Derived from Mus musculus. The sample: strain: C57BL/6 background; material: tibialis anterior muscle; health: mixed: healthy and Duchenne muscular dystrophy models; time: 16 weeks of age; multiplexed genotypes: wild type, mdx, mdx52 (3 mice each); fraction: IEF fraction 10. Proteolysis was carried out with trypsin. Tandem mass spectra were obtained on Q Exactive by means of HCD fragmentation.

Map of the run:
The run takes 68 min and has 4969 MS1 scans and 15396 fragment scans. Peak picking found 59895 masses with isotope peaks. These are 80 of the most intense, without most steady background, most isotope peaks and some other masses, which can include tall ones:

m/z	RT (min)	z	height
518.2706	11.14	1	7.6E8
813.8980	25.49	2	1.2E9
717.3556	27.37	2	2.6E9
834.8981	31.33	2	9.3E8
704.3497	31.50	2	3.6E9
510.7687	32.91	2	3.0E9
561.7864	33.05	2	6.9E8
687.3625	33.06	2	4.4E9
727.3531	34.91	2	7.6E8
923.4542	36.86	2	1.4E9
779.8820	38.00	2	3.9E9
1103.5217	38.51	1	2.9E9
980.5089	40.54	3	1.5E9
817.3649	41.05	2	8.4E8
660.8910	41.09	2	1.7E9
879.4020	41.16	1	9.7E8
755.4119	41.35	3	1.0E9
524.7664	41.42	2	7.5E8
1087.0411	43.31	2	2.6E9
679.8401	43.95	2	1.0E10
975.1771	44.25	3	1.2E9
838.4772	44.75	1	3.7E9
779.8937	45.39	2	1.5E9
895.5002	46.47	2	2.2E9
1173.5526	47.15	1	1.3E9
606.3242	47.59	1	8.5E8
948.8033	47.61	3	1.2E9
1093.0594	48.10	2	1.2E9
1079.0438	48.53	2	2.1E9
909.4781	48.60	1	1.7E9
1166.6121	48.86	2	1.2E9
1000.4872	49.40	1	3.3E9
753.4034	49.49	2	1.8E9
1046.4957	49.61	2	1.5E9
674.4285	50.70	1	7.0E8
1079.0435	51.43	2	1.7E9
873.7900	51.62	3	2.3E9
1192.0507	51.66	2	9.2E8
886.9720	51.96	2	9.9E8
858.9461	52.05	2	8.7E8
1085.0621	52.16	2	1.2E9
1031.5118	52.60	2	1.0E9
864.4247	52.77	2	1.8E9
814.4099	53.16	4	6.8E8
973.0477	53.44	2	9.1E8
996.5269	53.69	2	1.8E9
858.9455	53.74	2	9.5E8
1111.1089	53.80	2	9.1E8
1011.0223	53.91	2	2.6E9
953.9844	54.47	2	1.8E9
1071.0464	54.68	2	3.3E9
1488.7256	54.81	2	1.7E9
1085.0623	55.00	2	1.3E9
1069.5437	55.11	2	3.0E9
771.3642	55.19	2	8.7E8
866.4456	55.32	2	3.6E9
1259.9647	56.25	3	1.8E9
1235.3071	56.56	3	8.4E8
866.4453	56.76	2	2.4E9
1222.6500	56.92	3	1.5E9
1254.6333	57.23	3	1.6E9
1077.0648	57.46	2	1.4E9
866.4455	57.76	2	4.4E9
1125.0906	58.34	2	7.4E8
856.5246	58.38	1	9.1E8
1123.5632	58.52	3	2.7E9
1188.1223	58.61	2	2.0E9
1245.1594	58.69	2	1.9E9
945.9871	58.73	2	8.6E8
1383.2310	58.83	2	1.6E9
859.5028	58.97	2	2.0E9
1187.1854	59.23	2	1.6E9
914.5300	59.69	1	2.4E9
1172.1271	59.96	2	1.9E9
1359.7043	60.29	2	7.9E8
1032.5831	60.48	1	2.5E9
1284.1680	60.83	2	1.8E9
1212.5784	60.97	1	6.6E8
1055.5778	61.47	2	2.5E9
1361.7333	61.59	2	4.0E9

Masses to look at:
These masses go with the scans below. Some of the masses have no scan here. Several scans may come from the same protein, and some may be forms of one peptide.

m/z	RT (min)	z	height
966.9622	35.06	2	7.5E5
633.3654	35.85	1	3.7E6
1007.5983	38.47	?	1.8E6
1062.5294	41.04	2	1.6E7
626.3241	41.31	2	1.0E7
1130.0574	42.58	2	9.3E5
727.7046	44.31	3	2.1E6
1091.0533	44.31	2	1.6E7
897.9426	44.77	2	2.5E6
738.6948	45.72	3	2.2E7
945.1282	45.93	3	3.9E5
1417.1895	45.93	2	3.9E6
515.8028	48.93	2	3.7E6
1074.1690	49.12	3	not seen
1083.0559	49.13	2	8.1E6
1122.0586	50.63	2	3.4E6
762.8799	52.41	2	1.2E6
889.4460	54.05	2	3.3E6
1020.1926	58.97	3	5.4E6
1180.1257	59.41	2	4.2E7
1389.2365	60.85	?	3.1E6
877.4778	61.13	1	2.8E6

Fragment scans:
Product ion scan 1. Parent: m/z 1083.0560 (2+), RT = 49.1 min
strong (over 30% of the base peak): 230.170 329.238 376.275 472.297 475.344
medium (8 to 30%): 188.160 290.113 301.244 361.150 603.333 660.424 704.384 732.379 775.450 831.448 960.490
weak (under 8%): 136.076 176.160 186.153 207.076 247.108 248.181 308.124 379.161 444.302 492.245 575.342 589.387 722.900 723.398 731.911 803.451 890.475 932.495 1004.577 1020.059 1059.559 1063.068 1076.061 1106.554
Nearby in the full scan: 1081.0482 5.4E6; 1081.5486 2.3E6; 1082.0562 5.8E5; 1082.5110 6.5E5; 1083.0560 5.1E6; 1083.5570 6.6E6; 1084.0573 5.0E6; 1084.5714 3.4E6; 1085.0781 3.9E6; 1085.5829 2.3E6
Likeliest peptide: (+229.16)-VE(+14.02)MEVEVSEDDANVK(+229.16) (prob. 0.90)
Annotation:
376.28,y(1)
475.34,y(2)
589.39,y(3)
660.42,y(4)
775.45,y(5)
890.48,y(6)
1106.55,y(8)
329.24,b(1)
472.30,b(2)
603.33,b(3)
732.38,b(4)
831.45,b(5)
960.49,b(6)
1059.56,b(7)
301.24,a(1)
444.30,a(2)
575.34,a(3)
704.38,a(4)
803.45,a(5)
932.50,a(6)
230.17,tag ion

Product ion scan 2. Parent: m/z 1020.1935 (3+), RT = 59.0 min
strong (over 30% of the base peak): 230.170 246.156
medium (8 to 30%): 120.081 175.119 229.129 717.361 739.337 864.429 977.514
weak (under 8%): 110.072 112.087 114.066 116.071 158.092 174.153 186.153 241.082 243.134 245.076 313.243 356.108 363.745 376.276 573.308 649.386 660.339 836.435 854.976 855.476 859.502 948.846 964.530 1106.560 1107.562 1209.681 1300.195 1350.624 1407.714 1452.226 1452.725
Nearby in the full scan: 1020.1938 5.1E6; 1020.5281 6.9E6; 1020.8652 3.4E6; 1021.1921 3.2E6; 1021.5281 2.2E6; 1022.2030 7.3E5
Likeliest peptide: (+229.16)-DK(+100.02)SGFIEEDELGSILK(+229.16)GFSSDAR (prob. 0.90)
Annotation:
175.12,y(1)
246.16,y(2)
739.34,y(7)
1209.68,y(9)
854.98,y(14)++
573.31,b(2)
660.34,b(3)
717.36,b(4)
864.43,b(5)
977.51,b(6)
1106.56,b(7)
1350.62,b(9)
158.09,y(1)-NH3
229.13,y(2)-NH3
836.44,a(5)
243.13,internal IE
245.08,internal ED
649.39,internal K(+229.16)GFS
112.09,immonium R-NH3
120.08,immonium F
230.17,tag ion
855.48,y(14)++ isotope
1107.56,b(7) isotope

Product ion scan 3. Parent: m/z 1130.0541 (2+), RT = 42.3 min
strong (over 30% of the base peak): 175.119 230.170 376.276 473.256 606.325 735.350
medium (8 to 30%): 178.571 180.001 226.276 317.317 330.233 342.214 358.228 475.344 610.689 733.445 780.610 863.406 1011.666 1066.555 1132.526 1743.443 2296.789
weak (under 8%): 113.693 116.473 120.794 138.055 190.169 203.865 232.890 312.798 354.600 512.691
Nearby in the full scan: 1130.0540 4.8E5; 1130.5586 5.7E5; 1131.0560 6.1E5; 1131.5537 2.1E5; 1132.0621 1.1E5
Likeliest peptide: (+229.16)-QDFDQM(+15.99)M(+15.99)QEIQEVK(+229.16) (prob. 0.90)
Annotation:
376.28,y(1)
475.34,y(2)
358.23,b(1)
473.26,b(2)
735.35,b(4)
863.41,b(5)
330.23,a(1)
230.17,tag ion

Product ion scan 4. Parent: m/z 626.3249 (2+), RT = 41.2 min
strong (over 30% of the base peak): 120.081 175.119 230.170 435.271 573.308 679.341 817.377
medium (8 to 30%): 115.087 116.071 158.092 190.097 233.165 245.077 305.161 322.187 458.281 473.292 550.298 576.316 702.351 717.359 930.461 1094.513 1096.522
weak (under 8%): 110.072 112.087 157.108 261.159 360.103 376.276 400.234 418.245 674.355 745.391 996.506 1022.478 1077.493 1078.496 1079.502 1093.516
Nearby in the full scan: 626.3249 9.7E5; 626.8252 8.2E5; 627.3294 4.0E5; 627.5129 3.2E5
Likeliest peptide: (+229.16)-K(+100.02)DEDLFR (prob. 0.90)
Annotation:
175.12,y(1)
322.19,y(2)
435.27,y(3)
550.30,y(4)
679.34,y(5)
458.28,b(1)
573.31,b(2)
702.35,b(3)
817.38,b(4)
930.46,b(5)
157.11,y(1)-H2O
158.09,y(1)-NH3
305.16,y(2)-NH3
418.25,y(3)-NH3
674.36,a(3)
233.17,internal LF-CO
245.08,internal DE
261.16,internal LF
360.10,internal DED
112.09,immonium R-NH3
120.08,immonium F
230.17,tag ion

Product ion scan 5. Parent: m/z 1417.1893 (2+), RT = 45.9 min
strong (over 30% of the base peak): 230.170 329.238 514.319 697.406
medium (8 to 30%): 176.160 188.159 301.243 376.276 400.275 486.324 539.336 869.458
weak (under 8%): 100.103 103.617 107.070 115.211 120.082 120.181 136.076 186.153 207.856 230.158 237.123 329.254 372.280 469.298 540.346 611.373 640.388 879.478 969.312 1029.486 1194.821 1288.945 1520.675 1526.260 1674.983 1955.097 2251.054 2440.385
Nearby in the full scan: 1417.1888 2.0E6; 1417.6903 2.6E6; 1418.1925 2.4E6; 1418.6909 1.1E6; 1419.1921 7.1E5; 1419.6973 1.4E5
Likeliest peptide: (+229.16)-VANPSGNLTDTYVQDC(+57.02)GDGTYK(+229.16) (prob. 0.90)
Annotation:
376.28,y(1)
539.34,y(2)
640.39,y(3)
697.41,y(4)
1029.49,y(7)
329.24,b(1)
400.28,b(2)
514.32,b(3)
611.37,b(4)
869.46,b(7)
301.24,a(1)
372.28,a(2)
486.32,a(3)
136.08,immonium Y
230.17,tag ion

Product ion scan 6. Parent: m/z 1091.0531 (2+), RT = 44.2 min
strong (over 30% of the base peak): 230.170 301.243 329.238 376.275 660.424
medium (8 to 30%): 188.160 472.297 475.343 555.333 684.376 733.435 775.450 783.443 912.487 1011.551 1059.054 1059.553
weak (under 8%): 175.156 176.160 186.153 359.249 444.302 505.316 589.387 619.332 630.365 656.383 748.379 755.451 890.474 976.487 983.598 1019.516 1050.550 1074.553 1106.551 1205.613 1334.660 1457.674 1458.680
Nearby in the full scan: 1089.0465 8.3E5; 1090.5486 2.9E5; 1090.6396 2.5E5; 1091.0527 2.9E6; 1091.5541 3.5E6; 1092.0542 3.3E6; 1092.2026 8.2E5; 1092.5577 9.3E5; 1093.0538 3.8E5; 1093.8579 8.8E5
Compared with scan 1, this peptide measures about 15.99 Da heavier. Shared peaks include that scan's b(2), y(1), y(2), y(3), y(4), y(5), y(6) and y(8). Moved by the same mass: that scan's b(3) to 619.33, b(4) to 748.38, b(6) to 976.49.
Likeliest peptide: (+229.16)-VE(+14.02)M(+15.99)EVEVSEDDANVK(+229.16) (prob. 0.90)
Annotation:
376.28,y(1)
475.34,y(2)
589.39,y(3)
660.42,y(4)
775.45,y(5)
890.47,y(6)
1019.52,y(7)
1106.55,y(8)
1205.61,y(9)
1334.66,y(10)
329.24,b(1)
472.30,b(2)
619.33,b(3)
748.38,b(4)
976.49,b(6)
359.25,y(1)-NH3
555.33,b(3)-CH4SO
684.38,b(4)-CH4SO
783.44,b(5)-CH4SO
912.49,b(6)-CH4SO
1011.55,b(7)-CH4SO
1457.67,b(11)-CH4SO
301.24,a(1)
444.30,a(2)
1059.05,precursor-CH4SO++
230.17,tag ion
1059.55,precursor-CH4SO++ isotope
1458.68,b(11)-CH4SO isotope

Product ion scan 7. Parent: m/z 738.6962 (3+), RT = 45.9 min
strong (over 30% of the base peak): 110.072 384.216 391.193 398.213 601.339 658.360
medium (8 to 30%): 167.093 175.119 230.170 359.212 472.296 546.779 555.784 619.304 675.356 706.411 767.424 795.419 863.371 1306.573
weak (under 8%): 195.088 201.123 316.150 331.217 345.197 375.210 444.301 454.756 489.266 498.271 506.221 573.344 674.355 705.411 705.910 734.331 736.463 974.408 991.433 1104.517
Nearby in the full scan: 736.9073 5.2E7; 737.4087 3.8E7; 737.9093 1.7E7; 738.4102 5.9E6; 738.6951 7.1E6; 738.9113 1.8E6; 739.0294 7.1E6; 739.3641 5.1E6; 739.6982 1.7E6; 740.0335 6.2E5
Likeliest peptide: (+229.16)-ELEGHISDLQEDLDSER (prob. 0.99)
Annotation:
175.12,y(1)
391.19,y(3)
506.22,y(4)
619.30,y(5)
734.33,y(6)
863.37,y(7)
991.43,y(8)
1104.52,y(9)
1306.57,y(11)
359.21,b(1)
472.30,b(2)
601.34,b(3)
658.36,b(4)
795.42,b(5)
398.21,b(5)++
454.76,b(6)++
498.27,b(7)++
555.78,b(8)++
974.41,y(8)-NH3
489.27,b(7)-H2O++
546.78,b(8)-H2O++
331.22,a(1)
444.30,a(2)
573.34,a(3)
767.42,a(5)
167.09,internal GH-CO
195.09,internal GH
201.12,internal IS
316.15,internal ISD
110.07,immonium H
230.17,tag ion

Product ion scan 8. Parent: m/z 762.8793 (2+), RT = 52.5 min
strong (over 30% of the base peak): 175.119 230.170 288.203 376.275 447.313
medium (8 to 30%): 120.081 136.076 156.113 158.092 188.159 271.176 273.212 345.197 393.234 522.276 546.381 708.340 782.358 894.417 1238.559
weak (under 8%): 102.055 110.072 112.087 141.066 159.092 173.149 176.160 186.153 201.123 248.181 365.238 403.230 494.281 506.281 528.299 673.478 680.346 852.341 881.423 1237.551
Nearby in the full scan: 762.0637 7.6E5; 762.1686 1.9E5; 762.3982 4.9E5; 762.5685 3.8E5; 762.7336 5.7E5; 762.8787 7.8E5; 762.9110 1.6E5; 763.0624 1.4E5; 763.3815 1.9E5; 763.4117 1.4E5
Likeliest peptide: (+229.16)-YEGEWLDN(+0.98)LR (prob. 0.99)
Annotation:
175.12,y(1)
288.20,y(2)
403.23,y(3)
393.23,b(1)
522.28,b(2)
708.34,b(4)
894.42,b(5)
1237.55,b(8)
158.09,y(1)-NH3
271.18,y(2)-NH3
365.24,a(1)
494.28,a(2)
680.35,a(4)
102.06,immonium E
112.09,immonium R-NH3
136.08,immonium Y
159.09,immonium W
230.17,tag ion
1238.56,b(8) isotope

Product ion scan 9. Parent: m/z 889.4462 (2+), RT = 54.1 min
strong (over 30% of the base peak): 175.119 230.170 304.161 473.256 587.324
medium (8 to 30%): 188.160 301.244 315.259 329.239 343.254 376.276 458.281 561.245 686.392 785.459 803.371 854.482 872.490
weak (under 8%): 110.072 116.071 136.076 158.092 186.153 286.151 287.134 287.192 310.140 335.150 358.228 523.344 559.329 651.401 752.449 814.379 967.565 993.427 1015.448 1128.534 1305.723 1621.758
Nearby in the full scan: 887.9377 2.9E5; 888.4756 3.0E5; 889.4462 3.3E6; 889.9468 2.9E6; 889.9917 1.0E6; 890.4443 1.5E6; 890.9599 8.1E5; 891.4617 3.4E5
Likeliest peptide: (+229.16)-VEEVVSLMNEDER (prob. 0.99)
Annotation:
175.12,y(1)
304.16,y(2)
993.43,y(8)
329.24,b(1)
458.28,b(2)
587.32,b(3)
686.39,b(4)
785.46,b(5)
872.49,b(6)
158.09,y(1)-NH3
286.15,y(2)-H2O
287.13,y(2)-NH3
854.48,b(6)-H2O
967.57,b(7)-H2O
301.24,a(1)
559.33,a(3)
230.17,tag ion

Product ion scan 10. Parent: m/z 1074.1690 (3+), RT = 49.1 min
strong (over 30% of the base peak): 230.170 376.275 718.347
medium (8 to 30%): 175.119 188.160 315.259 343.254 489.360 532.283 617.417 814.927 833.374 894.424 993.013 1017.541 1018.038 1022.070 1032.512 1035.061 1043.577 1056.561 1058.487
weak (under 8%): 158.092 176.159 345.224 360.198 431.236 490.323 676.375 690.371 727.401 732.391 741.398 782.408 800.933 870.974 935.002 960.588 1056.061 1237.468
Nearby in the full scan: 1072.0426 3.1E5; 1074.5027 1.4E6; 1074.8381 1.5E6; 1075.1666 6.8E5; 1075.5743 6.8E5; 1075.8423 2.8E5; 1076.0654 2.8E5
Likeliest peptide: (+229.16)-IFC(+57.02)EDK(+229.16)QTFLQDC(+57.02)EDDGETAAGGR (prob. 0.99)
Annotation:
175.12,y(1)
360.20,y(4)
431.24,y(5)
532.28,y(6)
718.35,y(8)
833.37,y(9)
1237.47,y(12)
343.25,b(1)
490.32,b(2)
894.42,b(5)
690.37,b(7)++
870.97,b(10)++
935.00,b(11)++
158.09,y(1)-NH3
315.26,a(1)
230.17,tag ion

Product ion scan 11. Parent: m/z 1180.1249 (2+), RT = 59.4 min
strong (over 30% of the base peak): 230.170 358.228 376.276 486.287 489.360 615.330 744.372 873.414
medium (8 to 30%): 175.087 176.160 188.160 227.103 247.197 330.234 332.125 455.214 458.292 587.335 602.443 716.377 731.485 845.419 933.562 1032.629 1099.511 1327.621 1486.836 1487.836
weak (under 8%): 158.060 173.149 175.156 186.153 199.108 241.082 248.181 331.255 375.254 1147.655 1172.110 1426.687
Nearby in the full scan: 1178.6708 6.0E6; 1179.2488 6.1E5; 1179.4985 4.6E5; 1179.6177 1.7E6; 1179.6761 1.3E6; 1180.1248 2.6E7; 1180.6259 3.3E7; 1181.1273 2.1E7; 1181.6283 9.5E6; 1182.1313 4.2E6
Likeliest peptide: (+229.16)-QQEEEPEIDVW(+15.99)ELLK(+229.16) (prob. 0.90)
Annotation:
376.28,y(1)
489.36,y(2)
602.44,y(3)
731.49,y(4)
933.56,y(5)
1032.63,y(6)
1147.66,y(7)
1486.84,y(10)
358.23,b(1)
486.29,b(2)
615.33,b(3)
744.37,b(4)
873.41,b(5)
1099.51,b(7)
1327.62,b(9)
1426.69,b(10)
330.23,a(1)
458.29,a(2)
587.34,a(3)
716.38,a(4)
845.42,a(5)
199.11,internal EP-CO
227.10,internal EP
332.13,internal W(+15.99)E
455.21,internal PEID
230.17,tag ion
1487.84,y(10) isotope

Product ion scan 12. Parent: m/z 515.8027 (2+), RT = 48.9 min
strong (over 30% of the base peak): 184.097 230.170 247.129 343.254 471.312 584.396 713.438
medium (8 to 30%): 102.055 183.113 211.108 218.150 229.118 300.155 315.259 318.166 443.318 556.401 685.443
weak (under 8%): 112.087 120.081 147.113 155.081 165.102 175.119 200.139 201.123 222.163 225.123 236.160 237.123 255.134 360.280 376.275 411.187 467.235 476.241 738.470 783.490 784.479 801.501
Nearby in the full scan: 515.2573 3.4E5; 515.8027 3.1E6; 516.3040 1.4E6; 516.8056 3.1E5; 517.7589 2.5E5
Likeliest peptide: unidentified

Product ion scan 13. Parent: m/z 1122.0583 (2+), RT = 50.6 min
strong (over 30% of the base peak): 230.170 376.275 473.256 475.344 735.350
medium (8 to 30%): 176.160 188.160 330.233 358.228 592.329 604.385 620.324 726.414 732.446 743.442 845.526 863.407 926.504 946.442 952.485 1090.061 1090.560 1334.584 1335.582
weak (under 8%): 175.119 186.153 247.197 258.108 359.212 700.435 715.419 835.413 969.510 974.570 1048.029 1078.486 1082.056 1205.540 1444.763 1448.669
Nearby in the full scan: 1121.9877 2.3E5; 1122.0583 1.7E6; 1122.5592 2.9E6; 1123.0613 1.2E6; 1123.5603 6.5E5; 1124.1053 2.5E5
Compared with scan 3, this peptide measures about 15.99 Da lighter. Recurring here: scan 3's b(1), b(2), b(4), b(5), y(1) and y(2).
Likeliest peptide: (+229.16)-QDFDQMM(+15.99)QEIQEVK(+229.16) (prob. 0.55) or (+229.16)-QDFDQM(+15.99)MQEIQEVK(+229.16) (prob. 0.45)
Annotation (top candidate):
376.28,y(1)
475.34,y(2)
604.39,y(3)
732.45,y(4)
845.53,y(5)
974.57,y(6)
358.23,b(1)
473.26,b(2)
620.32,b(3)
735.35,b(4)
863.41,b(5)
715.42,y(4)-NH3
1444.76,y(10)-CH4SO
1205.54,b(8)-CH4SO
1334.58,b(9)-CH4SO
330.23,a(1)
592.33,a(3)
835.41,a(5)
1090.06,precursor-CH4SO++
258.11,internal QE
230.17,tag ion
1090.56,precursor-CH4SO++ isotope
1335.58,b(9)-CH4SO isotope

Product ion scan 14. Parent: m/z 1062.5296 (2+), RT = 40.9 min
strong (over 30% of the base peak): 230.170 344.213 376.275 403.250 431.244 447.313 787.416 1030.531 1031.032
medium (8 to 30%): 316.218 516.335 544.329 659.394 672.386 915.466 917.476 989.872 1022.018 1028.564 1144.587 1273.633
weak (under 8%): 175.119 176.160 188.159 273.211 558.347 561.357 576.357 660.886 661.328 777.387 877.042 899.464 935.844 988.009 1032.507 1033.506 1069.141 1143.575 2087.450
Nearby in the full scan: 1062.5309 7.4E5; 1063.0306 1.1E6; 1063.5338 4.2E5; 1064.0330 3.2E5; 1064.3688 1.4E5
Likeliest peptide: (+229.16)-NSLQDQLDEEM(+15.99)EAK(+229.16) (prob. 0.99)
Annotation:
376.28,y(1)
447.31,y(2)
576.36,y(3)
344.21,b(1)
431.24,b(2)
544.33,b(3)
672.39,b(4)
787.42,b(5)
915.47,b(6)
1028.56,b(7)
1143.58,b(8)
558.35,y(3)-H2O
659.39,y(4)-CH4SO
917.48,y(6)-CH4SO
1032.51,y(7)-CH4SO
316.22,a(1)
403.25,a(2)
516.34,a(3)
1030.53,precursor-CH4SO++
230.17,tag ion
1031.03,precursor-CH4SO++ isotope
1033.51,y(7)-CH4SO isotope
1144.59,b(8) isotope

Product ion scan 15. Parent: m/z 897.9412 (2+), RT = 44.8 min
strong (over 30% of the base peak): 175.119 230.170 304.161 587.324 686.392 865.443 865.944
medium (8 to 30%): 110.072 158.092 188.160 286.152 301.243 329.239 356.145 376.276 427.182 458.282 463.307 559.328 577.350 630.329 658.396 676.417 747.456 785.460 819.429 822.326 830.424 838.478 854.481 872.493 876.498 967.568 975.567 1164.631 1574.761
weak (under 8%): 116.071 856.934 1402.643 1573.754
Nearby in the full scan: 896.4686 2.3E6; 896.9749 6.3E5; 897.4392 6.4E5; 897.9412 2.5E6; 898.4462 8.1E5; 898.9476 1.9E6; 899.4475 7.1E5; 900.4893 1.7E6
Likeliest peptide: (+229.16)-VEEVVSLM(+15.99)NEDER picked at isotope +1 (prob. 0.95)
Annotation:
175.12,y(1)
304.16,y(2)
329.24,b(1)
458.28,b(2)
587.32,b(3)
686.39,b(4)
785.46,b(5)
872.49,b(6)
158.09,y(1)-NH3
286.15,y(2)-H2O
854.48,b(6)-H2O
967.57,b(7)-H2O
301.24,a(1)
559.33,a(3)
658.40,a(4)
865.44,precursor-CH4SO++
230.17,tag ion
865.94,precursor-CH4SO++ isotope

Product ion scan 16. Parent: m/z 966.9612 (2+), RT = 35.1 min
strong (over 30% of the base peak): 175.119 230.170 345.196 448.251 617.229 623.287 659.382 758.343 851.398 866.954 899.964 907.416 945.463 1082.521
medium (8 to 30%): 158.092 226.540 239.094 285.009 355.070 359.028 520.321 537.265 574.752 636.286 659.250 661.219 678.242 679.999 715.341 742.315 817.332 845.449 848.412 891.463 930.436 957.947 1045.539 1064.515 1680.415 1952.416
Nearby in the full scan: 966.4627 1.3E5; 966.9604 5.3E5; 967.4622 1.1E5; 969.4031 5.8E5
Likeliest peptide: (+229.16)-DYDLDHPGEVDSVSR (prob. 0.99)
Annotation:
175.12,y(1)
448.25,y(4)
848.41,y(8)
945.46,y(9)
1082.52,y(10)
345.20,b(1)
623.29,b(3)
851.40,b(5)
636.29,b(9)++
158.09,y(1)-NH3
1064.52,y(10)-H2O
957.95,precursor-H2O++
230.17,tag ion

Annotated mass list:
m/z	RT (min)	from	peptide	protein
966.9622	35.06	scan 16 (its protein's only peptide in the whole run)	(+229.16)-DYDLDHPGEVDSVSR	Sugp2 (rests on one peptide)
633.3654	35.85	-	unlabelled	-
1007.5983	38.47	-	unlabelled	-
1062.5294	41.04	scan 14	(+229.16)-NSLQDQLDEEM(+15.99)EAK(+229.16)	Myh11
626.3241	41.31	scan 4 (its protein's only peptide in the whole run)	(+229.16)-K(+100.02)DEDLFR	Banf1 (rests on one peptide)
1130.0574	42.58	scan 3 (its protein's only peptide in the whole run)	(+229.16)-QDFDQM(+15.99)M(+15.99)QEIQEVK(+229.16)	Slc30a9 (rests on one peptide)
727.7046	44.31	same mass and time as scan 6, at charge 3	(+229.16)-VE(+14.02)M(+15.99)EVEVSEDDANVK(+229.16)	Mybpc1
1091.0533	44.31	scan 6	(+229.16)-VE(+14.02)M(+15.99)EVEVSEDDANVK(+229.16)	Mybpc1
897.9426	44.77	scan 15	(+229.16)-VEEVVSLM(+15.99)NEDER picked at isotope +1	Ikbkb
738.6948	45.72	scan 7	(+229.16)-ELEGHISDLQEDLDSER	Myh11
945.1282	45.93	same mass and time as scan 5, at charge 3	(+229.16)-VANPSGNLTDTYVQDC(+57.02)GDGTYK(+229.16)	Flna
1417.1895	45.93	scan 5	(+229.16)-VANPSGNLTDTYVQDC(+57.02)GDGTYK(+229.16)	Flna
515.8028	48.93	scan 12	unlabelled	-
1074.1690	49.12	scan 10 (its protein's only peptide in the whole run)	(+229.16)-IFC(+57.02)EDK(+229.16)QTFLQDC(+57.02)EDDGETAAGGR	Impact (rests on one peptide)
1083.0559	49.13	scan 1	(+229.16)-VE(+14.02)MEVEVSEDDANVK(+229.16)	Mybpc1
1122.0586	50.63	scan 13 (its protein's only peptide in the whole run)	(+229.16)-QDFDQMM(+15.99)QEIQEVK(+229.16) (site uncertain)	Slc30a9 (rests on one peptide)
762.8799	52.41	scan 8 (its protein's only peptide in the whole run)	(+229.16)-YEGEWLDN(+0.98)LR	Jph2 (rests on one peptide)
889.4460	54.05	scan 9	(+229.16)-VEEVVSLMNEDER	Ikbkb
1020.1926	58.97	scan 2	(+229.16)-DK(+100.02)SGFIEEDELGSILK(+229.16)GFSSDAR	Pvalb
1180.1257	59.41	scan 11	(+229.16)-QQEEEPEIDVW(+15.99)ELLK(+229.16)	Mybpc1
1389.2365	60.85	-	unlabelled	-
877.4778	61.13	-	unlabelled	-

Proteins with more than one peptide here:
- Scans 1, 6 and 11: 2 peptides of Myosin-binding protein C, slow-type (Mybpc1, Q6P6L5). These scans cover residues 202-216 and 360-374 of its 1124 residues.
- Scans 7 and 14: 2 peptides of Myosin-11 (Myh11, O08638). These scans cover residues 1115-1131 and 1346-1359 of its 1972 residues.